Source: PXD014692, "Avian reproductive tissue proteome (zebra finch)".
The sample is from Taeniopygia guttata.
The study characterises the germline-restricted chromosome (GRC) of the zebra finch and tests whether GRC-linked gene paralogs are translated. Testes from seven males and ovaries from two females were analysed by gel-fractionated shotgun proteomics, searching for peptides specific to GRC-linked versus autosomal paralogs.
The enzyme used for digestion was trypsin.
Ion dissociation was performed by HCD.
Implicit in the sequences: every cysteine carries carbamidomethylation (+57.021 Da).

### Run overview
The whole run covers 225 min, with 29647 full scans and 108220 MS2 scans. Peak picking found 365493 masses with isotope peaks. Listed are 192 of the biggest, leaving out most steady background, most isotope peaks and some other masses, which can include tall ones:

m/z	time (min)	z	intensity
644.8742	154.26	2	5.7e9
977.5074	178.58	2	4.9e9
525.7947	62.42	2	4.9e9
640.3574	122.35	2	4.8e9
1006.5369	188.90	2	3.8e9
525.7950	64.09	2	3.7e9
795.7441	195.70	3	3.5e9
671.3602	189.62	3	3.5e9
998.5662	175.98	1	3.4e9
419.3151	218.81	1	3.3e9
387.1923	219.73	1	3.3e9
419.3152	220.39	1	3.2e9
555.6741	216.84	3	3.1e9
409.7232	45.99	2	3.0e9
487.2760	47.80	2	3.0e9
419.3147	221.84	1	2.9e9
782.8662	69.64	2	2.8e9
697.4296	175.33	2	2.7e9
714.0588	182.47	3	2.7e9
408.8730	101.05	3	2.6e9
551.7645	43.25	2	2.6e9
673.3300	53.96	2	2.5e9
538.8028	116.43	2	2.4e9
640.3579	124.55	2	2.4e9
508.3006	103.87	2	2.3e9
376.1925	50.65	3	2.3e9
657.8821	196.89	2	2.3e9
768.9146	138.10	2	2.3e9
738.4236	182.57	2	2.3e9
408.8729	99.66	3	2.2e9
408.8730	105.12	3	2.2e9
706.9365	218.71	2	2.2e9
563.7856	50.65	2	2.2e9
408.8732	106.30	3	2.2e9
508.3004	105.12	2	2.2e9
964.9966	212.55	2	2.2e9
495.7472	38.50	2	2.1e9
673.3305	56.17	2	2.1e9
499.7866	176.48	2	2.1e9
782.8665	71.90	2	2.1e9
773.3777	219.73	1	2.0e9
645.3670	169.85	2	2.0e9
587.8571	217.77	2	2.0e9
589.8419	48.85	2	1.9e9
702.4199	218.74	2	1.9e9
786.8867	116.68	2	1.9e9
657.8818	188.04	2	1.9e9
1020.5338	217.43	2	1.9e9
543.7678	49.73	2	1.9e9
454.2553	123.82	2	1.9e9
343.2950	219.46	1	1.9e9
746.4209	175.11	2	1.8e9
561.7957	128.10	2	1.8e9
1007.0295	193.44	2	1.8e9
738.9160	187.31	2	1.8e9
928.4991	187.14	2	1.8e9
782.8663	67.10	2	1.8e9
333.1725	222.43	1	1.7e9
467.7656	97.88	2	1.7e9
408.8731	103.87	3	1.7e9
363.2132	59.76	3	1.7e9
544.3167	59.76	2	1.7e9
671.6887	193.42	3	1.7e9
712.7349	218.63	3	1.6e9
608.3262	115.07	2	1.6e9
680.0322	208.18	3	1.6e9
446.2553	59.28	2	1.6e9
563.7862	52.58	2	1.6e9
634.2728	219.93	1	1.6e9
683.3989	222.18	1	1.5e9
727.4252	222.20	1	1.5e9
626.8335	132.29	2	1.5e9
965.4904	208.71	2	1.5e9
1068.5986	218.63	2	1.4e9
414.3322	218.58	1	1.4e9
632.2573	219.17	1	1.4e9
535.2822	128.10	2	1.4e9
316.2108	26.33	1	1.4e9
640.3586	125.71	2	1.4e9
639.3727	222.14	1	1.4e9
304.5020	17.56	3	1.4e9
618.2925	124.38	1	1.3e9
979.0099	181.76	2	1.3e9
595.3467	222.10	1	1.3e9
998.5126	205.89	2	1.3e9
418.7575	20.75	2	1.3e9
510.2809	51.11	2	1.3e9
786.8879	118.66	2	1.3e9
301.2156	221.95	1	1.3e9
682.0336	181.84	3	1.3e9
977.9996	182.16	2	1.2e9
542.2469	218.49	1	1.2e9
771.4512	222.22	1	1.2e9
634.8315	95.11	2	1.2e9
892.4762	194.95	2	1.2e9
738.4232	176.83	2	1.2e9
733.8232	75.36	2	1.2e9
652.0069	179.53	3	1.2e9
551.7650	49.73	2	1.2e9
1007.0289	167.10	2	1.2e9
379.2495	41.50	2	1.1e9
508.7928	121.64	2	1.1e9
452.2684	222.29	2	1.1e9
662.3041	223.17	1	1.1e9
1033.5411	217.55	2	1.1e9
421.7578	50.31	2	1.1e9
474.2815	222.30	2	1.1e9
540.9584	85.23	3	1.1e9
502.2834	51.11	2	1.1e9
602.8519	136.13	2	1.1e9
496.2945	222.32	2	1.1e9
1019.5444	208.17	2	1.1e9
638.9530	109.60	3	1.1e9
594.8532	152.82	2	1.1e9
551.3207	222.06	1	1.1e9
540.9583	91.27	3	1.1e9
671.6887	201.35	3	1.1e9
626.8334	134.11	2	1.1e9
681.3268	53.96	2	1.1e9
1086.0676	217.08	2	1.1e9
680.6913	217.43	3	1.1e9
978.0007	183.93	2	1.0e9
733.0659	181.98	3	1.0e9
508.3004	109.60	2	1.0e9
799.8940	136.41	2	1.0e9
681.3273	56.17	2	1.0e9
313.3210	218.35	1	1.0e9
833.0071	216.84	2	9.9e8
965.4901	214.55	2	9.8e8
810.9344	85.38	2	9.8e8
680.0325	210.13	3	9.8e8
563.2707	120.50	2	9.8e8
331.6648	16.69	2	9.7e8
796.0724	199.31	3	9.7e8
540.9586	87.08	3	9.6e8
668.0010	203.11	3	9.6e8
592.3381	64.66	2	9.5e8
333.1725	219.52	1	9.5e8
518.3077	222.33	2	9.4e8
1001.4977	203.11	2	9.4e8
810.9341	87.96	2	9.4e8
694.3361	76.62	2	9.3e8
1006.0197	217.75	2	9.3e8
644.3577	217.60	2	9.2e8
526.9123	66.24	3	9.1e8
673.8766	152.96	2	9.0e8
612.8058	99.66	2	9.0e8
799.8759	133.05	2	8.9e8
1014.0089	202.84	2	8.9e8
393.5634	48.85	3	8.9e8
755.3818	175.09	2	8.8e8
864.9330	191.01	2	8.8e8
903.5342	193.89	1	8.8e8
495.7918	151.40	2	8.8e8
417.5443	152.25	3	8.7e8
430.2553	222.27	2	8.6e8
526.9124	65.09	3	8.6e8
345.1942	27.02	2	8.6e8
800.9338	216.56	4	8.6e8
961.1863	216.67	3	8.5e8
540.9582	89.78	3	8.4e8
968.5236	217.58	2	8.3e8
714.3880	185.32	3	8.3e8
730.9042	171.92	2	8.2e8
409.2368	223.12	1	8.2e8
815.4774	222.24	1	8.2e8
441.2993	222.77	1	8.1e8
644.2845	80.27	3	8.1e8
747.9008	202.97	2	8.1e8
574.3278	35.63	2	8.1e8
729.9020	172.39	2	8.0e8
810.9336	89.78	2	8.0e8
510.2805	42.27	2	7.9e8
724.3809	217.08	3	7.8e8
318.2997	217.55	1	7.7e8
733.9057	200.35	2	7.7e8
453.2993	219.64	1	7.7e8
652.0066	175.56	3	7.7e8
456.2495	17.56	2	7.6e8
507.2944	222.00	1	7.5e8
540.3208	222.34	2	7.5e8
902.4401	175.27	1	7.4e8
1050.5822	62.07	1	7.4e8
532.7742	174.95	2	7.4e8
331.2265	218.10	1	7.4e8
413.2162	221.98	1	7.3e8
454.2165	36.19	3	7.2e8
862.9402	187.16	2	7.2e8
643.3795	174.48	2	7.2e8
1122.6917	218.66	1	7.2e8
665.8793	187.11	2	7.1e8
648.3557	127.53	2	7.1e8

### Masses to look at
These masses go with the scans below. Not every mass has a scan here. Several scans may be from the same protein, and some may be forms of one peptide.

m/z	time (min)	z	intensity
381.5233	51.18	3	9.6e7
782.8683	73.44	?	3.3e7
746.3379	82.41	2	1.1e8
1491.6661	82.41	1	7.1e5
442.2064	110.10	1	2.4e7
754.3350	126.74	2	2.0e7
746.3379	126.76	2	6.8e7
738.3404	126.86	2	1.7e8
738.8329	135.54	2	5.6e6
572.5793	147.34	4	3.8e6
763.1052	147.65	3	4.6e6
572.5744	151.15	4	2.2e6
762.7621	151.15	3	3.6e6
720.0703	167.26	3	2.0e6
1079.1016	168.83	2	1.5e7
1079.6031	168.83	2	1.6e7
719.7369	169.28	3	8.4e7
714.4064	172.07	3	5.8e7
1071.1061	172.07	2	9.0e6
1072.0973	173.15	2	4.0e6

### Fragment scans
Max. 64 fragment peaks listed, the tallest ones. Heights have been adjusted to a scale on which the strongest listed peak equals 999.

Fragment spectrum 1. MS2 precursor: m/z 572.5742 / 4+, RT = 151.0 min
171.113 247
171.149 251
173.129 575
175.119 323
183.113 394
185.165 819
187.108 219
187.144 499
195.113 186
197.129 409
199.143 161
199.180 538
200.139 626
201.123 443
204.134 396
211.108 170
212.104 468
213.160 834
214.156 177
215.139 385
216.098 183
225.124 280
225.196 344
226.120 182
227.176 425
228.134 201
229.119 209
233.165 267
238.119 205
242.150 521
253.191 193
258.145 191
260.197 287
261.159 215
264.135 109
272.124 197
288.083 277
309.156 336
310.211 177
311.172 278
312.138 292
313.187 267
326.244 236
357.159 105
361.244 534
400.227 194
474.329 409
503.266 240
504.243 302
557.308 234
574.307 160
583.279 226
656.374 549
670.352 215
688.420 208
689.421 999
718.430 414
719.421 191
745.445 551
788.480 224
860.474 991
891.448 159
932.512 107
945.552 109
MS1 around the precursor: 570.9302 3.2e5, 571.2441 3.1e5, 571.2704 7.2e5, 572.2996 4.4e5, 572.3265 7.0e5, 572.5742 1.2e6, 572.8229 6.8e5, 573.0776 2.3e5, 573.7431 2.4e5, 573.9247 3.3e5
Proposed sequence: KM[+15.9949]AGVAKPNVTISIN[+0.9840]GDVITIK as its M+1 isotope [90%]
Protein: Fatty acid binding protein 4 (LOC100223994, H0ZN48)
Fragment matches:
171.113 247 n/a
171.149 251 n/a
173.129 575 n/a
175.119 323 n/a
183.113 394 n/a
185.165 819 n/a
187.108 219 n/a
187.144 499 n/a
195.113 186 n/a
197.129 409 n/a
199.143 161 n/a
199.180 538 n/a
200.139 626 n/a
201.123 443 n/a
204.134 396 n/a
211.108 170 n/a
212.104 468 n/a
213.160 834 n/a
214.156 177 n/a
215.139 385 n/a
216.098 183 n/a
225.124 280 n/a
225.196 344 n/a
226.120 182 n/a
227.176 425 n/a
228.134 201 n/a
229.119 209 n/a
233.165 267 n/a
238.119 205 n/a
242.150 521 n/a
253.191 193 n/a
258.145 191 n/a
260.197 287 y2+
261.159 215 n/a
264.135 109 n/a
272.124 197 n/a
288.083 277 n/a
309.156 336 n/a
310.211 177 n/a
311.172 278 n/a
312.138 292 n/a
313.187 267 n/a
326.244 236 n/a
357.159 105 n/a
361.244 534 y3+
400.227 194 b8++
474.329 409 y4+
503.266 240 b5+
504.243 302 n/a
557.308 234 b11++
574.307 160 b6+
583.279 226 n/a
656.374 549 n/a
670.352 215 n/a
688.420 208 y6+
689.421 999 y6+ 13C
718.430 414 n/a
719.421 191 n/a
745.445 551 y7+
788.480 224 n/a
860.474 991 y8+
891.448 159 n/a
932.512 107 n/a
945.552 109 n/a

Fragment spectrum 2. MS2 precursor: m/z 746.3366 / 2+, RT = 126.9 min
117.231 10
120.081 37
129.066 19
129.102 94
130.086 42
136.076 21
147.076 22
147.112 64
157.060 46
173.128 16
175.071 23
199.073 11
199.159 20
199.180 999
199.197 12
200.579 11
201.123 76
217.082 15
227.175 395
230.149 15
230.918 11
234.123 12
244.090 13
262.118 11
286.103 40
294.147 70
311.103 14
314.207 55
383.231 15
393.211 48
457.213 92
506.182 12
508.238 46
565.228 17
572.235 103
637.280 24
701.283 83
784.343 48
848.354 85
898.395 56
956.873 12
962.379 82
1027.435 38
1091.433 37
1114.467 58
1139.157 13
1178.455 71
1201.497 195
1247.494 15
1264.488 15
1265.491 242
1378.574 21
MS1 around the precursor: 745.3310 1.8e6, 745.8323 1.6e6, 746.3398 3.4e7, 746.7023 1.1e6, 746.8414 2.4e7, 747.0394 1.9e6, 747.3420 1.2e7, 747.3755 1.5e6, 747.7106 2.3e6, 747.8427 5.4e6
Proposed sequence: LLSSENFEDYM[+15.9949]K [99%]
Protein: Fatty acid binding protein 4 (LOC100223994, H0ZN48)
Fragment matches:
117.231 10 n/a
120.081 37 F immonium
129.066 19 n/a
129.102 94 y1-H2O+
130.086 42 y1-NH3+
136.076 21 Y immonium
147.076 22 int SS-CO
147.112 64 y1+
157.060 46 int SS-H2O
173.128 16 int LS-CO
175.071 23 int SS
199.073 11 n/a
199.159 20 n/a
199.180 999 a2+
199.197 12 n/a
200.579 11 n/a
201.123 76 int LS
217.082 15 int SE
227.175 395 b2+
230.149 15 y2-CH4SO+
230.918 11 n/a
234.123 12 int NF-CO
244.090 13 int EN
262.118 11 int NF
286.103 40 n/a
294.147 70 y2+
311.103 14 int YM[+15.9949]
314.207 55 b3+
383.231 15 b4-H2O+
393.211 48 y3-CH4SO+
457.213 92 y3+
506.182 12 n/a
508.238 46 y4-CH4SO+
565.228 17 n/a
572.235 103 y4+
637.280 24 y5-CH4SO+
701.283 83 y5+
784.343 48 y6-CH4SO+
848.354 85 y6+
898.395 56 y7-CH4SO+
956.873 12 n/a
962.379 82 y7+
1027.435 38 y8-CH4SO+
1091.433 37 y8+
1114.467 58 y9-CH4SO+
1139.157 13 n/a
1178.455 71 y9+
1201.497 195 y10-CH4SO+
1247.494 15 y10-H2O+
1264.488 15 n/a
1265.491 242 y10+
1378.574 21 y11+

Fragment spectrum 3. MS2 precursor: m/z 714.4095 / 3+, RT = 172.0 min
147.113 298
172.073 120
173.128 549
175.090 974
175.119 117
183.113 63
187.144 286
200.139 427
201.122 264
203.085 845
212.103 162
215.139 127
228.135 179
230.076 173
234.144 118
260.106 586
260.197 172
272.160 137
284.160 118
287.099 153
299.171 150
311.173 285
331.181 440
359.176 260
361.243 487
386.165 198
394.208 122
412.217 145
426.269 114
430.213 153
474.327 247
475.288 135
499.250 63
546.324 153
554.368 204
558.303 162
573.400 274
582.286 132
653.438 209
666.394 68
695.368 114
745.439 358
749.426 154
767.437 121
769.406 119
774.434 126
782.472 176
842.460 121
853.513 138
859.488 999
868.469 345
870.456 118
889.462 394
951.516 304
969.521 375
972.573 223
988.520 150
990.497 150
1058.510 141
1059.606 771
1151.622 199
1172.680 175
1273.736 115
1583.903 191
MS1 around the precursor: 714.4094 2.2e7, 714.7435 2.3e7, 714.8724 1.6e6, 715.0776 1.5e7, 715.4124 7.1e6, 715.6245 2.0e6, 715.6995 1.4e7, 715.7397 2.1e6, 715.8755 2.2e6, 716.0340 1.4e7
Proposed sequence: MAGVAKPNVTISINGDVITIK [90%]
Protein: Fatty acid binding protein 4 (LOC100223994, H0ZN48)
Fragment matches:
147.113 298 y1+
172.073 120 int NG
173.128 549 int VT-CO
175.090 974 a2+
175.119 117 n/a
183.113 63 int VT-H2O
187.144 286 int TI-CO
200.139 427 int AK
201.122 264 int VT
203.085 845 b2+
212.103 162 int PN
215.139 127 int TI
228.135 179 int IN
230.076 173 n/a
234.144 118 n/a
260.106 586 b3+
260.197 172 y2+
272.160 137 n/a
284.160 118 n/a
287.099 153 int NGD
299.171 150 int AGVA
311.173 285 int PNV
331.181 440 a4+
359.176 260 b4+
361.243 487 y3+
386.165 198 int NGDV
394.208 122 n/a
412.217 145 int PNVT
426.269 114 n/a
430.213 153 b5+
474.327 247 y4+
475.288 135 n/a
499.250 63 n/a
546.324 153 n/a
554.368 204 n/a
558.303 162 b6+
573.400 274 y5+
582.286 132 n/a
653.438 209 n/a
666.394 68 n/a
695.368 114 n/a
745.439 358 y7+
749.426 154 n/a
767.437 121 n/a
769.406 119 b8+
774.434 126 n/a
782.472 176 n/a
842.460 121 y8-NH3+
853.513 138 n/a
859.488 999 y8+
868.469 345 b9+
870.456 118 n/a
889.462 394 n/a
951.516 304 b10-H2O+
969.521 375 b10+
972.573 223 y9+
988.520 150 n/a
990.497 150 n/a
1058.510 141 n/a
1059.606 771 y10+
1151.622 199 b12-H2O+
1172.680 175 y11+
1273.736 115 y12+
1583.903 191 y15+

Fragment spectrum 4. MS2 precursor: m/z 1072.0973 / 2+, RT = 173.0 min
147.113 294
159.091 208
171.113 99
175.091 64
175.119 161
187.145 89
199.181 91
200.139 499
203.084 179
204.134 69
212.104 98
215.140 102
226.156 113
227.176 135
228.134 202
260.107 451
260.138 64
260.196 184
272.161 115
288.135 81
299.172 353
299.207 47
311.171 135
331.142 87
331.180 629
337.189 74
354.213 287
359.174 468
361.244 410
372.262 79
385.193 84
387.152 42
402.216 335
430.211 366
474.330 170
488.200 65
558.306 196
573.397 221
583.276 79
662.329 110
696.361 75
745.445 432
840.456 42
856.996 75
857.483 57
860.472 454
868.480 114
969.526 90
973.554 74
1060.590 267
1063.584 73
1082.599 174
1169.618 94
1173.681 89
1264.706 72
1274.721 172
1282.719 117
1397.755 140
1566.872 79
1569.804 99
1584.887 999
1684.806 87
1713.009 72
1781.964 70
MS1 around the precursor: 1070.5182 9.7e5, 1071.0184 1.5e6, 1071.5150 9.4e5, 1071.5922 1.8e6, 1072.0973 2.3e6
Proposed sequence: MAGVAKPNVTISIN[+0.9840]GDVITIK as its M+1 isotope [90%]
Protein: Fatty acid binding protein 4 (LOC100223994, H0ZN48)
Fragment matches:
147.113 294 y1+
159.091 208 n/a
171.113 99 int VA
175.091 64 a2+
175.119 161 n/a
187.145 89 int TI-CO
199.181 91 n/a
200.139 499 int AK
203.084 179 b2+
204.134 69 n/a
212.104 98 int PN
215.140 102 int TI
226.156 113 int KP
227.176 135 n/a
228.134 202 int AGV
260.107 451 b3+
260.138 64 n/a
260.196 184 y2+
272.161 115 n/a
288.135 81 n/a
299.172 353 int AGVA
299.207 47 int VAK
311.171 135 int PNV
331.142 87 n/a
331.180 629 a4+
337.189 74 n/a
354.213 287 n/a
359.174 468 b4+
361.244 410 y3+
372.262 79 n/a
385.193 84 n/a
387.152 42 int N[+0.9840]GDV
402.216 335 a5+
430.211 366 b5+
474.330 170 y4+
488.200 65 n/a
558.306 196 b6+
573.397 221 y5+
583.276 79 n/a
662.329 110 n/a
696.361 75 n/a
745.445 432 y7+
840.456 42 n/a
856.996 75 y16++
857.483 57 n/a
860.472 454 y8+
868.480 114 b9+
969.526 90 b10+
973.554 74 y9+
1060.590 267 y10+
1063.584 73 n/a
1082.599 174 b11+
1169.618 94 n/a
1173.681 89 y11+
1264.706 72 b13-H2O+
1274.721 172 y12+
1282.719 117 b13+
1397.755 140 b14+
1566.872 79 y15-H2O+
1569.804 99 b16+
1584.887 999 y15+
1684.806 87 n/a
1713.009 72 n/a
1781.964 70 b18+

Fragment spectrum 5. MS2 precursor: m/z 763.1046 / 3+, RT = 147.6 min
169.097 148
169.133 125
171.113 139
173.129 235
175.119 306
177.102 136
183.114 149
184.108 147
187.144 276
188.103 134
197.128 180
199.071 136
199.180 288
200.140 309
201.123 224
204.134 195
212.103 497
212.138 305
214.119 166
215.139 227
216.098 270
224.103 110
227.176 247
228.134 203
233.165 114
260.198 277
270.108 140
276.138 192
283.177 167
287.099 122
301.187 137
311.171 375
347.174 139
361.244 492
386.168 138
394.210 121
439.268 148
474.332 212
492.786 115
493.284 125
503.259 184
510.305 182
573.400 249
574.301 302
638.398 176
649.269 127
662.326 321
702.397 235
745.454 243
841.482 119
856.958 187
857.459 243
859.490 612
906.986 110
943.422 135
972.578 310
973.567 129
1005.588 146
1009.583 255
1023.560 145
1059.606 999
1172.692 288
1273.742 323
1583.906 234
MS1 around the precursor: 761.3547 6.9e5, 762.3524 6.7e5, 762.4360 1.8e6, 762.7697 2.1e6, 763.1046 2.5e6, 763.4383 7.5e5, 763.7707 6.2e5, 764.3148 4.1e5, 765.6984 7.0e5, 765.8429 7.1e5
Proposed sequence: KM[+15.9949]AGVAKPNVTISINGDVITIK as its M+2 isotope [99%]
Protein: Fatty acid binding protein 4 (LOC100223994, H0ZN48)
Fragment matches:
169.097 148 n/a
169.133 125 n/a
171.113 139 n/a
173.129 235 n/a
175.119 306 n/a
177.102 136 n/a
183.114 149 n/a
184.108 147 n/a
187.144 276 n/a
188.103 134 n/a
197.128 180 n/a
199.071 136 n/a
199.180 288 n/a
200.140 309 n/a
201.123 224 n/a
204.134 195 n/a
212.103 497 n/a
212.138 305 b2-CH4SO+
214.119 166 n/a
215.139 227 n/a
216.098 270 n/a
224.103 110 n/a
227.176 247 n/a
228.134 203 int AGV
233.165 114 n/a
260.198 277 y2+
270.108 140 n/a
276.138 192 b2+
283.177 167 b3-CH4SO+
287.099 122 int NGD
301.187 137 n/a
311.171 375 int PNV
347.174 139 b3+
361.244 492 y3+
386.168 138 int NGDV
394.210 121 n/a
439.268 148 b5-CH4SO+
474.332 212 y4+
492.786 115 n/a
493.284 125 n/a
503.259 184 b5+
510.305 182 b6-CH4SO+
573.400 249 y5+
574.301 302 b6+
638.398 176 b7-CH4SO+
649.269 127 n/a
662.326 321 n/a
702.397 235 b7+
745.454 243 y7+
841.482 119 y8-H2O+
856.958 187 b17++
857.459 243 b17++ 13C
859.490 612 y8+
906.986 110 n/a
943.422 135 n/a
972.578 310 y9+
973.567 129 n/a
1005.588 146 y20++
1009.583 255 n/a
1023.560 145 n/a
1059.606 999 y10+
1172.692 288 y11+
1273.742 323 y12+
1583.906 234 y15+

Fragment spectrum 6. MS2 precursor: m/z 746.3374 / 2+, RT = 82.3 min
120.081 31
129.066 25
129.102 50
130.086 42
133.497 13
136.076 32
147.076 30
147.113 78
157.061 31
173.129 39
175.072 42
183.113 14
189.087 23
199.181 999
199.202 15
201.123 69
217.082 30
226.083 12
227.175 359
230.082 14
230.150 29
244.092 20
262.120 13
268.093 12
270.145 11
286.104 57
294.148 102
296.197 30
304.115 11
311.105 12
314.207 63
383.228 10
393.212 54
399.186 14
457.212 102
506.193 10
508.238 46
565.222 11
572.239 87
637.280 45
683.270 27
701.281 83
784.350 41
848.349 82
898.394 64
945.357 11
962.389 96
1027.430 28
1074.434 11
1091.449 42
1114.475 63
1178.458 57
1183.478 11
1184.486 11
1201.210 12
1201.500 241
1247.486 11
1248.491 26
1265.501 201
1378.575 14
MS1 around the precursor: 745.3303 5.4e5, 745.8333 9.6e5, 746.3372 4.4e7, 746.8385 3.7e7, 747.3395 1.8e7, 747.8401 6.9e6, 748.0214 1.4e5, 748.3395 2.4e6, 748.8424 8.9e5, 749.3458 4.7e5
Same precursor as scan 2, but 45 min earlier. The peaks in common include scan 2's y3+, y4+, y5+, y6+, y7+, y9+, y10+ and y11+.
Proposed sequence: LLSSENFEDYM[+15.9949]K [99%]
Protein: Fatty acid binding protein 4 (LOC100223994, H0ZN48)
Fragment matches:
120.081 31 F immonium
129.066 25 n/a
129.102 50 y1-H2O+
130.086 42 y1-NH3+
133.497 13 n/a
136.076 32 Y immonium
147.076 30 int SS-CO
147.113 78 y1+
157.061 31 int SS-H2O
173.129 39 int LS-CO
175.072 42 int SS
183.113 14 int LS-H2O
189.087 23 int SE-CO
199.181 999 a2+
199.202 15 n/a
201.123 69 int LS
217.082 30 int SE
226.083 12 int EN-H2O
227.175 359 b2+
230.082 14 n/a
230.150 29 y2-CH4SO+
244.092 20 int EN
262.120 13 int NF
268.093 12 n/a
270.145 11 n/a
286.104 57 int SSE-H2O
294.148 102 y2+
296.197 30 b3-H2O+
304.115 11 int SSE
311.105 12 int YM[+15.9949]
314.207 63 b3+
383.228 10 b4-H2O+
393.212 54 y3-CH4SO+
399.186 14 n/a
457.212 102 y3+
506.193 10 n/a
508.238 46 y4-CH4SO+
565.222 11 n/a
572.239 87 y4+
637.280 45 y5-CH4SO+
683.270 27 y5-H2O+
701.281 83 y5+
784.350 41 y6-CH4SO+
848.349 82 y6+
898.394 64 y7-CH4SO+
945.357 11 y7-NH3+
962.389 96 y7+
1027.430 28 y8-CH4SO+
1074.434 11 n/a
1091.449 42 n/a
1114.475 63 y9-CH4SO+
1178.458 57 y9+
1183.478 11 n/a
1184.486 11 n/a
1201.210 12 n/a
1201.500 241 y10-CH4SO+
1247.486 11 y10-H2O+
1248.491 26 n/a
1265.501 201 y10+
1378.575 14 y11+

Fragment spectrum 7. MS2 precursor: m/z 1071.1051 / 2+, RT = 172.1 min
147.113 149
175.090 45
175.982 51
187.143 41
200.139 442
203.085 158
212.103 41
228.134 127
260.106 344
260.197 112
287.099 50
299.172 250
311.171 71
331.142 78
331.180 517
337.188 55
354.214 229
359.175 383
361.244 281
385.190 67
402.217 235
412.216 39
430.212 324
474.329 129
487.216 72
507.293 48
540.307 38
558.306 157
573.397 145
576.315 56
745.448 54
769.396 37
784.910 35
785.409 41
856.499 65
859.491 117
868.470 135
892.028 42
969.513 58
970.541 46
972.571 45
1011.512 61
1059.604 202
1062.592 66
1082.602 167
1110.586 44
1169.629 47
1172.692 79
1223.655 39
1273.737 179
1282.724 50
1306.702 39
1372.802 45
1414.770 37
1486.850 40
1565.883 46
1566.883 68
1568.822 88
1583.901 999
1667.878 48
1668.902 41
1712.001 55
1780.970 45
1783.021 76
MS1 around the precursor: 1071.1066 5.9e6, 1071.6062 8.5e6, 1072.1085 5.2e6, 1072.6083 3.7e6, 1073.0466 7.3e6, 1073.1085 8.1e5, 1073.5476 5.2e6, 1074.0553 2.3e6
Same neutral mass as scan 3, in a different charge state and at about the same time. Recurring here: that scan's y5+, y7+, y8+, y9+, y10+, y11+, y12+ and y15+.
Proposed sequence: MAGVAKPNVTISINGDVITIK [99%]
Protein: Fatty acid binding protein 4 (LOC100223994, H0ZN48)
Fragment matches:
147.113 149 y1+
175.090 45 a2+
175.982 51 n/a
187.143 41 n/a
200.139 442 int AK
203.085 158 b2+
212.103 41 int PN
228.134 127 int IN
260.106 344 b3+
260.197 112 y2+
287.099 50 int NGD
299.172 250 int AGVA
311.171 71 int PNV
331.142 78 n/a
331.180 517 a4+
337.188 55 n/a
354.214 229 n/a
359.175 383 b4+
361.244 281 y3+
385.190 67 n/a
402.217 235 a5+
412.216 39 int PNVT
430.212 324 b5+
474.329 129 y4+
487.216 72 n/a
507.293 48 n/a
540.307 38 n/a
558.306 157 b6+
573.397 145 y5+
576.315 56 b12-H2O++
745.448 54 y7+
769.396 37 b8+
784.910 35 b16++
785.409 41 b16++ 13C
856.499 65 y16++
859.491 117 y8+
868.470 135 b9+
892.028 42 y17++
969.513 58 b10+
970.541 46 n/a
972.571 45 y9+
1011.512 61 n/a
1059.604 202 y10+
1062.592 66 p-NH3++
1082.602 167 b11+
1110.586 44 n/a
1169.629 47 b12+
1172.692 79 y11+
1223.655 39 n/a
1273.737 179 y12+
1282.724 50 b13+
1306.702 39 n/a
1372.802 45 y13+
1414.770 37 n/a
1486.850 40 y14+
1565.883 46 y15-H2O+
1566.883 68 y15-NH3+
1568.822 88 b16+
1583.901 999 y15+
1667.878 48 b17+
1668.902 41 n/a
1712.001 55 y16+
1780.970 45 b18+
1783.021 76 y17+

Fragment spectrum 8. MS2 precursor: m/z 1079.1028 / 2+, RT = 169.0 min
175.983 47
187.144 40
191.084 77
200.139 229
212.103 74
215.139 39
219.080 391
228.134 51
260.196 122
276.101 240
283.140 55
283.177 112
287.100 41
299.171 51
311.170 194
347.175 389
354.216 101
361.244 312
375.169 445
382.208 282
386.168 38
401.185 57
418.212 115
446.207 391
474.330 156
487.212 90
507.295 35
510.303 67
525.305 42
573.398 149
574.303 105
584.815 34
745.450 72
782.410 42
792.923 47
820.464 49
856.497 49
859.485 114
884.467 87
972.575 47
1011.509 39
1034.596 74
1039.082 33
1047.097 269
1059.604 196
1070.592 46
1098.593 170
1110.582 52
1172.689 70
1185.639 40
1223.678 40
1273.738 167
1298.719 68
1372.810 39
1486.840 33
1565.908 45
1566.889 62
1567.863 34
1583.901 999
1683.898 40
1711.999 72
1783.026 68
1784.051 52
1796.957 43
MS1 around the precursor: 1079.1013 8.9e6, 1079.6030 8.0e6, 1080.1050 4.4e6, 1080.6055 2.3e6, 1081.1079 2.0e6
Compared with scan 3, this peptide measures about 15.98 Da heavier. Shared peaks include that scan's y5+, y7+, y8+, y9+, y10+, y11+, y12+ and y15+. Shifted by that mass: that scan's b4+ to 375.169, b5+ to 446.207, b9+ to 884.467.
Proposed sequence: M[+15.9949]AGVAKPNVTISINGDVITIK [99%]
Protein: Fatty acid binding protein 4 (LOC100223994, H0ZN48)
Fragment matches:
175.983 47 n/a
187.144 40 int TI-CO
191.084 77 a2+
200.139 229 int AK
212.103 74 b3-CH4SO+
215.139 39 int TI
219.080 391 b2+
228.134 51 int IN
260.196 122 y2+
276.101 240 b3+
283.140 55 n/a
283.177 112 n/a
287.100 41 int NGD
299.171 51 int AGVA
311.170 194 b4-CH4SO+
347.175 389 a4+
354.216 101 n/a
361.244 312 y3+
375.169 445 b4+
382.208 282 b5-CH4SO+
386.168 38 int NGDV
401.185 57 n/a
418.212 115 a5+
446.207 391 b5+
474.330 156 y4+
487.212 90 n/a
507.295 35 n/a
510.303 67 b6-CH4SO+
525.305 42 int PNVTI
573.398 149 y5+
574.303 105 b6+
584.815 34 n/a
745.450 72 y7+
782.410 42 n/a
792.923 47 n/a
820.464 49 b9-CH4SO+
856.497 49 y16++
859.485 114 y8+
884.467 87 b9+
972.575 47 y9+
1011.509 39 n/a
1034.596 74 b11-CH4SO+
1039.082 33 n/a
1047.097 269 p-CH4SO++
1059.604 196 y10+
1070.592 46 p-NH3++
1098.593 170 b11+
1110.582 52 n/a
1172.689 70 y11+
1185.639 40 b12+
1223.678 40 n/a
1273.738 167 y12+
1298.719 68 b13+
1372.810 39 y13+
1486.840 33 y14+
1565.908 45 y15-H2O+
1566.889 62 y15-NH3+
1567.863 34 n/a
1583.901 999 y15+
1683.898 40 b17+
1711.999 72 y16+
1783.026 68 y17+
1784.051 52 n/a
1796.957 43 b18+

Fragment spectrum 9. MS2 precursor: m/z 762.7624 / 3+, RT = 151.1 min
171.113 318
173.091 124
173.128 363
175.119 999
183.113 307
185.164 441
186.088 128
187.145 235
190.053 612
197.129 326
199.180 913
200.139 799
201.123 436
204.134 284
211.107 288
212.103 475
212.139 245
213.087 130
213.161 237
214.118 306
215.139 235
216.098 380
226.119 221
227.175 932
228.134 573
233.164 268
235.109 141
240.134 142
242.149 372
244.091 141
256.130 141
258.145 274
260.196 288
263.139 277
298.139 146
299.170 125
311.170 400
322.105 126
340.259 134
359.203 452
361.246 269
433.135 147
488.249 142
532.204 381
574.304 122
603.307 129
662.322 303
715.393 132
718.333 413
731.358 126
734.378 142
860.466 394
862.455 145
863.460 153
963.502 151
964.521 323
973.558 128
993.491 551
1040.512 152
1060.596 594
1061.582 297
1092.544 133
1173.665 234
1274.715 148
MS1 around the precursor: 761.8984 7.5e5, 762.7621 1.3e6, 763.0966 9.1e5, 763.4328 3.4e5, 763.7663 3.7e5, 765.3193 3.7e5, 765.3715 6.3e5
Proposed sequence: KM[+15.9949]AGVAKPNVTISIN[+0.9840]GDVITIK [80%]
Protein: Fatty acid binding protein 4 (LOC100223994, H0ZN48), if the peptide is right
Fragment matches:
171.113 318 n/a
173.091 124 n/a
173.128 363 n/a
175.119 999 n/a
183.113 307 n/a
185.164 441 n/a
186.088 128 n/a
187.145 235 n/a
190.053 612 n/a
197.129 326 n/a
199.180 913 n/a
200.139 799 n/a
201.123 436 n/a
204.134 284 n/a
211.107 288 n/a
212.103 475 n/a
212.139 245 b2-CH4SO+
213.087 130 n/a
213.161 237 n/a
214.118 306 n/a
215.139 235 n/a
216.098 380 n/a
226.119 221 n/a
227.175 932 n/a
228.134 573 n/a
233.164 268 n/a
235.109 141 n/a
240.134 142 n/a
242.149 372 n/a
244.091 141 n/a
256.130 141 n/a
258.145 274 n/a
260.196 288 y2+
263.139 277 n/a
298.139 146 n/a
299.170 125 n/a
311.170 400 n/a
322.105 126 n/a
340.259 134 n/a
359.203 452 n/a
361.246 269 y3+
433.135 147 n/a
488.249 142 n/a
532.204 381 n/a
574.304 122 b6+
603.307 129 n/a
662.322 303 n/a
715.393 132 n/a
718.333 413 n/a
731.358 126 n/a
734.378 142 n/a
860.466 394 y8+
862.455 145 n/a
863.460 153 n/a
963.502 151 n/a
964.521 323 n/a
973.558 128 y9+
993.491 551 n/a
1040.512 152 n/a
1060.596 594 y10+
1061.582 297 b21-H2O++
1092.544 133 n/a
1173.665 234 y11+
1274.715 148 y12+

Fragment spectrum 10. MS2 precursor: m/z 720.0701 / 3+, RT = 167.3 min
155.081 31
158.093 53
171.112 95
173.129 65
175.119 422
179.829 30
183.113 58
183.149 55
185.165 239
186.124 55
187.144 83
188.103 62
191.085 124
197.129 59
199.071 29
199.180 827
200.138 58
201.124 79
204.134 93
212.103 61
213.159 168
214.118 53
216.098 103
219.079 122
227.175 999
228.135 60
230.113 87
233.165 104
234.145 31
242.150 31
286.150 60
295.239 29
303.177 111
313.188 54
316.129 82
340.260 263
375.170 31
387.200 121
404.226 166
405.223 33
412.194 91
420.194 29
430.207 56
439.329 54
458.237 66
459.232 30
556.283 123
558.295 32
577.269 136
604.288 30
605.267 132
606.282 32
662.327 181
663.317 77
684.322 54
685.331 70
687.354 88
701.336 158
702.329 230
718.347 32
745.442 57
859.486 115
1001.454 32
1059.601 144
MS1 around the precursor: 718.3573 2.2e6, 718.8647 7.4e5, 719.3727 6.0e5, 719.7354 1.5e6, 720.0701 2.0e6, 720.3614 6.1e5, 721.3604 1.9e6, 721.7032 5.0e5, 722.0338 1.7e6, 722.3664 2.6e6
Proposed sequence: M[+15.9949]AGVAKPNVTISINGDVITIK as its M+1 isotope [60%]
Protein: Fatty acid binding protein 4 (LOC100223994, H0ZN48), if the peptide is right
Fragment matches:
155.081 31 b2-CH4SO+
158.093 53 n/a
171.112 95 n/a
173.129 65 n/a
175.119 422 n/a
179.829 30 n/a
183.113 58 n/a
183.149 55 n/a
185.165 239 n/a
186.124 55 n/a
187.144 83 n/a
188.103 62 n/a
191.085 124 a2+
197.129 59 n/a
199.071 29 n/a
199.180 827 n/a
200.138 58 n/a
201.124 79 n/a
204.134 93 n/a
212.103 61 b3-CH4SO+
213.159 168 n/a
214.118 53 n/a
216.098 103 n/a
219.079 122 b2+
227.175 999 n/a
228.135 60 n/a
230.113 87 n/a
233.165 104 n/a
234.145 31 n/a
242.150 31 n/a
286.150 60 n/a
295.239 29 n/a
303.177 111 n/a
313.188 54 n/a
316.129 82 n/a
340.260 263 n/a
375.170 31 b4+
387.200 121 n/a
404.226 166 n/a
405.223 33 n/a
412.194 91 n/a
420.194 29 n/a
430.207 56 n/a
439.329 54 n/a
458.237 66 n/a
459.232 30 n/a
556.283 123 n/a
558.295 32 n/a
577.269 136 n/a
604.288 30 n/a
605.267 132 n/a
606.282 32 n/a
662.327 181 n/a
663.317 77 n/a
684.322 54 n/a
685.331 70 n/a
687.354 88 n/a
701.336 158 n/a
702.329 230 n/a
718.347 32 n/a
745.442 57 y7+
859.486 115 y8+
1001.454 32 n/a
1059.601 144 y10+

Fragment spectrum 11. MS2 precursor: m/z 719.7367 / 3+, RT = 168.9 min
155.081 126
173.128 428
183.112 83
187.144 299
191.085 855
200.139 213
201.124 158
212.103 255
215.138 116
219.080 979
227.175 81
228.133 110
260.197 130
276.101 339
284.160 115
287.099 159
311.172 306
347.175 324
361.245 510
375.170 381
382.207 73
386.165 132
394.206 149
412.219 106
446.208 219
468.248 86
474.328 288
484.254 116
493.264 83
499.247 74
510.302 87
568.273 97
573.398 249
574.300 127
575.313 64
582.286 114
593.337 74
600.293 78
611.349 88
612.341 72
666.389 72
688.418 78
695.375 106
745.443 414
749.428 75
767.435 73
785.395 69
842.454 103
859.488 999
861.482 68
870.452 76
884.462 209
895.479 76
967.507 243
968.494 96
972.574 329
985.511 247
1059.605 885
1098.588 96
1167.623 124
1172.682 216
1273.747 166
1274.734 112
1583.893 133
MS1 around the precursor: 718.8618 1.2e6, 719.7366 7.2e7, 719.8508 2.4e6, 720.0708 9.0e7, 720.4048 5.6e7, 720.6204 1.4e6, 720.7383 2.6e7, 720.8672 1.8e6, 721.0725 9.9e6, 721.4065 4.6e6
Same neutral mass as scan 8, at another charge and at about the same time. The peaks in common include scan 8's y5+, y7+, y8+, y9+, y10+, y11+, y12+ and y15+.
Proposed sequence: M[+15.9949]AGVAKPNVTISINGDVITIK [99%]
Protein: Fatty acid binding protein 4 (LOC100223994, H0ZN48)
Fragment matches:
155.081 126 b2-CH4SO+
173.128 428 int VT-CO
183.112 83 int VT-H2O
187.144 299 int TI-CO
191.085 855 a2+
200.139 213 int AK
201.124 158 int VT
212.103 255 b3-CH4SO+
215.138 116 int TI
219.080 979 b2+
227.175 81 n/a
228.133 110 int IN
260.197 130 y2+
276.101 339 b3+
284.160 115 n/a
287.099 159 int NGD
311.172 306 b4-CH4SO+
347.175 324 a4+
361.245 510 y3+
375.170 381 b4+
382.207 73 b5-CH4SO+
386.165 132 int NGDV
394.206 149 n/a
412.219 106 int PNVT
446.208 219 b5+
468.248 86 n/a
474.328 288 y4+
484.254 116 b10-H2O++
493.264 83 b10++
499.247 74 n/a
510.302 87 b6-CH4SO+
568.273 97 n/a
573.398 249 y5+
574.300 127 b6+
575.313 64 n/a
582.286 114 n/a
593.337 74 n/a
600.293 78 n/a
611.349 88 n/a
612.341 72 n/a
666.389 72 n/a
688.418 78 y6+
695.375 106 n/a
745.443 414 y7+
749.428 75 n/a
767.435 73 n/a
785.395 69 b8+
842.454 103 b17++
859.488 999 y8+
861.482 68 n/a
870.452 76 n/a
884.462 209 b9+
895.479 76 n/a
967.507 243 b10-H2O+
968.494 96 b10-NH3+
972.574 329 y9+
985.511 247 b10+
1059.605 885 y10+
1098.588 96 b11+
1167.623 124 b12-H2O+
1172.682 216 y11+
1273.747 166 y12+
1274.734 112 n/a
1583.893 133 y15+

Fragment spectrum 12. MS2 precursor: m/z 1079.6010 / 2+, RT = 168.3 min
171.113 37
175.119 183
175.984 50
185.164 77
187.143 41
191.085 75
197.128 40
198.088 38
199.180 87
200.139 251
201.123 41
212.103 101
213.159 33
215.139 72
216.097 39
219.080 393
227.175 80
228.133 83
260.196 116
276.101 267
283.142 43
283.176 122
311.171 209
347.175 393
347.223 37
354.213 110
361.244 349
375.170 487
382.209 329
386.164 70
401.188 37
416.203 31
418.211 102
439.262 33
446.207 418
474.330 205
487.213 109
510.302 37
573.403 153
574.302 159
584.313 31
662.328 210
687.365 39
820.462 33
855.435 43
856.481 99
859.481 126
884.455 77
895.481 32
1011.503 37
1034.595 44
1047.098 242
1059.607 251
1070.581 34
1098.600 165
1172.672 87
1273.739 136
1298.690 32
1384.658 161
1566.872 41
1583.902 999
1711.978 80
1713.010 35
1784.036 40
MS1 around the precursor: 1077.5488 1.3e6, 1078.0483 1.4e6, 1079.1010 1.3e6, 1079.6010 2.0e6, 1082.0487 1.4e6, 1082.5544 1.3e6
Proposed sequence: M[+15.9949]AGVAKPNVTISINGDVITIK as its M+1 isotope [99%]
Protein: Fatty acid binding protein 4 (LOC100223994, H0ZN48)
Fragment matches:
171.113 37 int VA
175.119 183 n/a
175.984 50 n/a
185.164 77 int VI-CO
187.143 41 int TI-CO
191.085 75 a2+
197.128 40 int TI-H2O
198.088 38 n/a
199.180 87 n/a
200.139 251 int AK
201.123 41 int VT
212.103 101 b3-CH4SO+
213.159 33 int VI
215.139 72 int TI
216.097 39 n/a
219.080 393 b2+
227.175 80 n/a
228.133 83 int IN
260.196 116 y2+
276.101 267 b3+
283.142 43 n/a
283.176 122 n/a
311.171 209 b4-CH4SO+
347.175 393 a4+
347.223 37 n/a
354.213 110 n/a
361.244 349 y3+
375.170 487 b4+
382.209 329 b5-CH4SO+
386.164 70 int NGDV
401.188 37 n/a
416.203 31 n/a
418.211 102 a5+
439.262 33 n/a
446.207 418 b5+
474.330 205 y4+
487.213 109 n/a
510.302 37 b6-CH4SO+
573.403 153 y5+
574.302 159 b6+
584.313 31 b12-H2O++
662.328 210 n/a
687.365 39 n/a
820.462 33 b9-CH4SO+
855.435 43 n/a
856.481 99 n/a
859.481 126 y8+
884.455 77 b9+
895.481 32 n/a
1011.503 37 n/a
1034.595 44 b11-CH4SO+
1047.098 242 p-CH4SO++
1059.607 251 y10+
1070.581 34 p-NH3++
1098.600 165 b11+
1172.672 87 y11+
1273.739 136 y12+
1298.690 32 n/a
1384.658 161 n/a
1566.872 41 y15-NH3+
1583.902 999 y15+
1711.978 80 y16+
1713.010 35 n/a
1784.036 40 n/a

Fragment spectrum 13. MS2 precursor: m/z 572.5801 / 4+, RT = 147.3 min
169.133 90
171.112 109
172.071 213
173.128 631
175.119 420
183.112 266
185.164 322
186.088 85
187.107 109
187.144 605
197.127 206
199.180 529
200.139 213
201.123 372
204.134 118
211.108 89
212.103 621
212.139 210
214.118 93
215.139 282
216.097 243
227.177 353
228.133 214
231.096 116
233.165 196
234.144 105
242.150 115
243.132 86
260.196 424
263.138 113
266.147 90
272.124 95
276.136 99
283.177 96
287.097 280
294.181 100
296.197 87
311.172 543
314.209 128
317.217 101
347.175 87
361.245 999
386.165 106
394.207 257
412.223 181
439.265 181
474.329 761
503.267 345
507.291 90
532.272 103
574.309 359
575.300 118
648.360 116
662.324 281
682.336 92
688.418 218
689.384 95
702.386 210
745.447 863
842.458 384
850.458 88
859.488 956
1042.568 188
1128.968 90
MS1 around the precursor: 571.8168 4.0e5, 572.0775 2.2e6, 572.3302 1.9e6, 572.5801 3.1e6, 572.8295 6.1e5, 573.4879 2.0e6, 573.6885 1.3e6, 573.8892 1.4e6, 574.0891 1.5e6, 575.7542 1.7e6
Proposed sequence: KM[+15.9949]AGVAKPNVTISINGDVITIK as its M+2 isotope [98%]
Protein: Fatty acid binding protein 4 (LOC100223994, H0ZN48)
Fragment matches:
169.133 90 n/a
171.112 109 n/a
172.071 213 n/a
173.128 631 n/a
175.119 420 n/a
183.112 266 n/a
185.164 322 n/a
186.088 85 n/a
187.107 109 n/a
187.144 605 n/a
197.127 206 n/a
199.180 529 n/a
200.139 213 n/a
201.123 372 n/a
204.134 118 n/a
211.108 89 n/a
212.103 621 n/a
212.139 210 b2-CH4SO+
214.118 93 n/a
215.139 282 n/a
216.097 243 n/a
227.177 353 n/a
228.133 214 int AGV
231.096 116 n/a
233.165 196 n/a
234.144 105 n/a
242.150 115 n/a
243.132 86 b5-H2O++
260.196 424 y2+
263.138 113 n/a
266.147 90 n/a
272.124 95 int GDV
276.136 99 b2+
283.177 96 b3-CH4SO+
287.097 280 int NGD
294.181 100 n/a
296.197 87 int VTI-H2O
311.172 543 int PNV
314.209 128 int VTI
317.217 101 n/a
347.175 87 b3+
361.245 999 y3+
386.165 106 int NGDV
394.207 257 n/a
412.223 181 n/a
439.265 181 b5-CH4SO+
474.329 761 y4+
503.267 345 b5+
507.291 90 n/a
532.272 103 n/a
574.309 359 b6+
575.300 118 n/a
648.360 116 b13-H2O++
662.324 281 n/a
682.336 92 n/a
688.418 218 y6+
689.384 95 n/a
702.386 210 b7+
745.447 863 y7+
842.458 384 y8-NH3+
850.458 88 n/a
859.488 956 y8+
1042.568 188 y10-NH3+
1128.968 90 n/a

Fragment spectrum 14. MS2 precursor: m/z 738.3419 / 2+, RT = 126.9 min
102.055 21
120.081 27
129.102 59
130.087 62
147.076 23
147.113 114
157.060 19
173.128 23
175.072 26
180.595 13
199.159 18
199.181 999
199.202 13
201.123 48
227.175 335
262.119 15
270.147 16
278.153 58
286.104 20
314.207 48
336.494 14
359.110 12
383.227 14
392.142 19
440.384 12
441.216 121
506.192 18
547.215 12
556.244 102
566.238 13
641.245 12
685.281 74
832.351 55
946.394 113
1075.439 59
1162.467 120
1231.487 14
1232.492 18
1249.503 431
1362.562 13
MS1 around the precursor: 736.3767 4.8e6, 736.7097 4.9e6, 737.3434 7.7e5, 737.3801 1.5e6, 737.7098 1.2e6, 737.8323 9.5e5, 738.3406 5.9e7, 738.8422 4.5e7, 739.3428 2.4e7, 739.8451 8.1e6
Compared with scan 2, this peptide measures about 15.99 Da lighter. Recurring here: scan 2's b2+, b3+ and y1+. Moved by the same mass: that scan's y2+ to 278.153, y3+ to 441.216, y4+ to 556.244, y5+ to 685.281, y6+ to 832.351.
Proposed sequence: LLSSENFEDYMK [99%]
Protein: Fatty acid binding protein 4 (LOC100223994, H0ZN48)
Fragment matches:
102.055 21 E immonium
120.081 27 F immonium
129.102 59 y1-H2O+
130.087 62 y1-NH3+
147.076 23 int SS-CO
147.113 114 y1+
157.060 19 int SS-H2O
173.128 23 int LS-CO
175.072 26 int SS
180.595 13 n/a
199.159 18 n/a
199.181 999 a2+
199.202 13 n/a
201.123 48 int LS
227.175 335 b2+
262.119 15 int NF
270.147 16 n/a
278.153 58 y2+
286.104 20 n/a
314.207 48 b3+
336.494 14 n/a
359.110 12 n/a
383.227 14 b4-H2O+
392.142 19 int FED
440.384 12 n/a
441.216 121 y3+
506.192 18 n/a
547.215 12 n/a
556.244 102 y4+
566.238 13 n/a
641.245 12 n/a
685.281 74 y5+
832.351 55 y6+
946.394 113 y7+
1075.439 59 y8+
1162.467 120 y9+
1231.487 14 y10-H2O+
1232.492 18 y10-NH3+
1249.503 431 y10+
1362.562 13 n/a

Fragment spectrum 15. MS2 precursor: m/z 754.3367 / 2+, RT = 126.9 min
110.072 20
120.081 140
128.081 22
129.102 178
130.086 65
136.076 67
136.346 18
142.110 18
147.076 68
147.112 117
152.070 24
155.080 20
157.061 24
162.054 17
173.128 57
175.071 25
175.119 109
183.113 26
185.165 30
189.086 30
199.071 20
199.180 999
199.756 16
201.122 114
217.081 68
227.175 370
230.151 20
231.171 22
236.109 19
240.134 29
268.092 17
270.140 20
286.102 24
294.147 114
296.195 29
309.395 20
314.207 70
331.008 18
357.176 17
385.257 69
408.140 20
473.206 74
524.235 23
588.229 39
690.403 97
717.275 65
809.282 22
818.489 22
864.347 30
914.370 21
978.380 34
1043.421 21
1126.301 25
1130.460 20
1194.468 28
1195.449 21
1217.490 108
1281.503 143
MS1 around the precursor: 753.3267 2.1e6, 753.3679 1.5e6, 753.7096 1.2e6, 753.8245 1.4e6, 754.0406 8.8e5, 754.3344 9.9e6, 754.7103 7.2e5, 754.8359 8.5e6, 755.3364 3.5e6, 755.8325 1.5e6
Compared with scan 14, this peptide measures about 31.99 Da heavier. The peaks in common include that scan's b2+, b3+ and y1+. Moved by the same mass: scan 14's y3+ to 473.206, y4+ to 588.229, y5+ to 717.275, y6+ to 864.347, y7+ to 978.380.
Proposed sequence: LLSSENFEDYM[+31.9898]K [90%]
Protein: Fatty acid binding protein 4 (LOC100223994, H0ZN48)
Fragment matches:
110.072 20 n/a
120.081 140 F immonium
128.081 22 n/a
129.102 178 y1-H2O+
130.086 65 y1-NH3+
136.076 67 Y immonium
136.346 18 n/a
142.110 18 n/a
147.076 68 int SS-CO
147.112 117 y1+
152.070 24 n/a
155.080 20 n/a
157.061 24 int SS-H2O
162.054 17 n/a
173.128 57 int LS-CO
175.071 25 int SS
175.119 109 n/a
183.113 26 int LS-H2O
185.165 30 n/a
189.086 30 int SE-CO
199.071 20 int SE-H2O
199.180 999 a2+
199.756 16 n/a
201.122 114 int LS
217.081 68 int SE
227.175 370 b2+
230.151 20 n/a
231.171 22 n/a
236.109 19 n/a
240.134 29 n/a
268.092 17 n/a
270.140 20 n/a
286.102 24 n/a
294.147 114 n/a
296.195 29 b3-H2O+
309.395 20 n/a
314.207 70 b3+
331.008 18 n/a
357.176 17 n/a
385.257 69 n/a
408.140 20 int EDY
473.206 74 y3+
524.235 23 n/a
588.229 39 y4+
690.403 97 n/a
717.275 65 y5+
809.282 22 n/a
818.489 22 n/a
864.347 30 y6+
914.370 21 n/a
978.380 34 y7+
1043.421 21 n/a
1126.301 25 n/a
1130.460 20 n/a
1194.468 28 y9+
1195.449 21 n/a
1217.490 108 n/a
1281.503 143 y10+

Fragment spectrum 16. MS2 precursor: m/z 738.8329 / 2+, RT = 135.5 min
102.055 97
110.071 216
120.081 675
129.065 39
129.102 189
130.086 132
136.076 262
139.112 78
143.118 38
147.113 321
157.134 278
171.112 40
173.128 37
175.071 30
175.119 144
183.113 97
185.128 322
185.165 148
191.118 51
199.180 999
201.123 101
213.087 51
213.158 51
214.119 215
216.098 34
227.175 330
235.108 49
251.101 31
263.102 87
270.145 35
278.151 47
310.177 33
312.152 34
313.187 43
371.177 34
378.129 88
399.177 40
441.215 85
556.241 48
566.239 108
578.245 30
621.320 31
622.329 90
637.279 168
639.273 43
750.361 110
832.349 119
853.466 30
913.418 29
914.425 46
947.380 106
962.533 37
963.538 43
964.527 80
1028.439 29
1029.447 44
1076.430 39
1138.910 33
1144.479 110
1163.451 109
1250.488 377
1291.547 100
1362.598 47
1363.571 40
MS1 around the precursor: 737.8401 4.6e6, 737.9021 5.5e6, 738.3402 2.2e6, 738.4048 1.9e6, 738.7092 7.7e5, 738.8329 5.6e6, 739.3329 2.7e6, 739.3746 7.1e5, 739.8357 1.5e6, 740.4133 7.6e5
Relative to scan 14, this peptide measures about 0.98 Da heavier. Shared peaks include that scan's b2+, y1+, y2+, y3+, y4+ and y6+. Moved by the same mass: scan 14's y7+ to 947.380, y8+ to 1076.430, y9+ to 1163.451, y10+ to 1250.488.
Proposed sequence: LLSSEN[+0.9840]FEDYMK [99%]
Protein: Fatty acid binding protein 4 (LOC100223994, H0ZN48)
Fragment matches:
102.055 97 E immonium
110.071 216 n/a
120.081 675 F immonium
129.065 39 n/a
129.102 189 y1-H2O+
130.086 132 y1-NH3+
136.076 262 Y immonium
139.112 78 n/a
143.118 38 n/a
147.113 321 y1+
157.134 278 n/a
171.112 40 n/a
173.128 37 int LS-CO
175.071 30 int SS
175.119 144 n/a
183.113 97 int LS-H2O
185.128 322 n/a
185.165 148 n/a
191.118 51 n/a
199.180 999 a2+
201.123 101 int LS
213.087 51 n/a
213.158 51 n/a
214.119 215 n/a
216.098 34 n/a
227.175 330 b2+
235.108 49 int N[+0.9840]F-CO
251.101 31 n/a
263.102 87 int N[+0.9840]F
270.145 35 n/a
278.151 47 y2+
310.177 33 n/a
312.152 34 n/a
313.187 43 n/a
371.177 34 n/a
378.129 88 n/a
399.177 40 n/a
441.215 85 y3+
556.241 48 y4+
566.239 108 n/a
578.245 30 n/a
621.320 31 n/a
622.329 90 n/a
637.279 168 n/a
639.273 43 n/a
750.361 110 n/a
832.349 119 y6+
853.466 30 n/a
913.418 29 n/a
914.425 46 n/a
947.380 106 y7+
962.533 37 n/a
963.538 43 n/a
964.527 80 n/a
1028.439 29 n/a
1029.447 44 n/a
1076.430 39 y8+
1138.910 33 n/a
1144.479 110 n/a
1163.451 109 y9+
1250.488 377 y10+
1291.547 100 n/a
1362.598 47 n/a
1363.571 40 y11+

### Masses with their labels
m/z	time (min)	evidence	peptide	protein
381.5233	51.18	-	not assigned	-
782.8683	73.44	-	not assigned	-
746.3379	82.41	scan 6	LLSSENFEDYM[+15.9949]K	Fatty acid binding protein 4 (H0ZN48)
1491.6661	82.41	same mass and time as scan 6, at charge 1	LLSSENFEDYM[+15.9949]K	Fatty acid binding protein 4 (H0ZN48)
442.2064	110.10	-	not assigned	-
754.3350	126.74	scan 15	LLSSENFEDYM[+31.9898]K	Fatty acid binding protein 4 (H0ZN48)
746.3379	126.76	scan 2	LLSSENFEDYM[+15.9949]K	Fatty acid binding protein 4 (H0ZN48)
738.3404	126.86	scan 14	LLSSENFEDYMK	Fatty acid binding protein 4 (H0ZN48)
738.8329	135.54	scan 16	LLSSEN[+0.9840]FEDYMK	Fatty acid binding protein 4 (H0ZN48)
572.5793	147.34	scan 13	KM[+15.9949]AGVAKPNVTISINGDVITIK as its M+2 isotope	Fatty acid binding protein 4 (H0ZN48)
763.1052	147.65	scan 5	KM[+15.9949]AGVAKPNVTISINGDVITIK as its M+2 isotope	Fatty acid binding protein 4 (H0ZN48)
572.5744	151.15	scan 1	KM[+15.9949]AGVAKPNVTISIN[+0.9840]GDVITIK as its M+1 isotope	Fatty acid binding protein 4 (H0ZN48)
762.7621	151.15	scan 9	KM[+15.9949]AGVAKPNVTISIN[+0.9840]GDVITIK (uncertain)	Fatty acid binding protein 4 (H0ZN48), if the peptide is right
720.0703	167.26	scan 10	M[+15.9949]AGVAKPNVTISINGDVITIK as its M+1 isotope (uncertain)	Fatty acid binding protein 4 (H0ZN48), if the peptide is right
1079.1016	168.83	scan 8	M[+15.9949]AGVAKPNVTISINGDVITIK	Fatty acid binding protein 4 (H0ZN48)
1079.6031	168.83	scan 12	M[+15.9949]AGVAKPNVTISINGDVITIK as its M+1 isotope	Fatty acid binding protein 4 (H0ZN48)
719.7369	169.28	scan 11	M[+15.9949]AGVAKPNVTISINGDVITIK	Fatty acid binding protein 4 (H0ZN48)
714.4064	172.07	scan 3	MAGVAKPNVTISINGDVITIK	Fatty acid binding protein 4 (H0ZN48)
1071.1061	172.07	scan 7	MAGVAKPNVTISINGDVITIK	Fatty acid binding protein 4 (H0ZN48)
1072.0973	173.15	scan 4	MAGVAKPNVTISIN[+0.9840]GDVITIK as its M+1 isotope	Fatty acid binding protein 4 (H0ZN48)

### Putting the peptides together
- Scans 1, 2, 3, 4, 5, 6, 7, 8, 11, 12, 13, 14, 15 and 16: 3 peptides of Fatty acid binding protein 4 (LOC100223994, H0ZN48). These scans cover residues 11-22 and 32-53 of its 132 residues. Scans 9 and 10 may belong here too.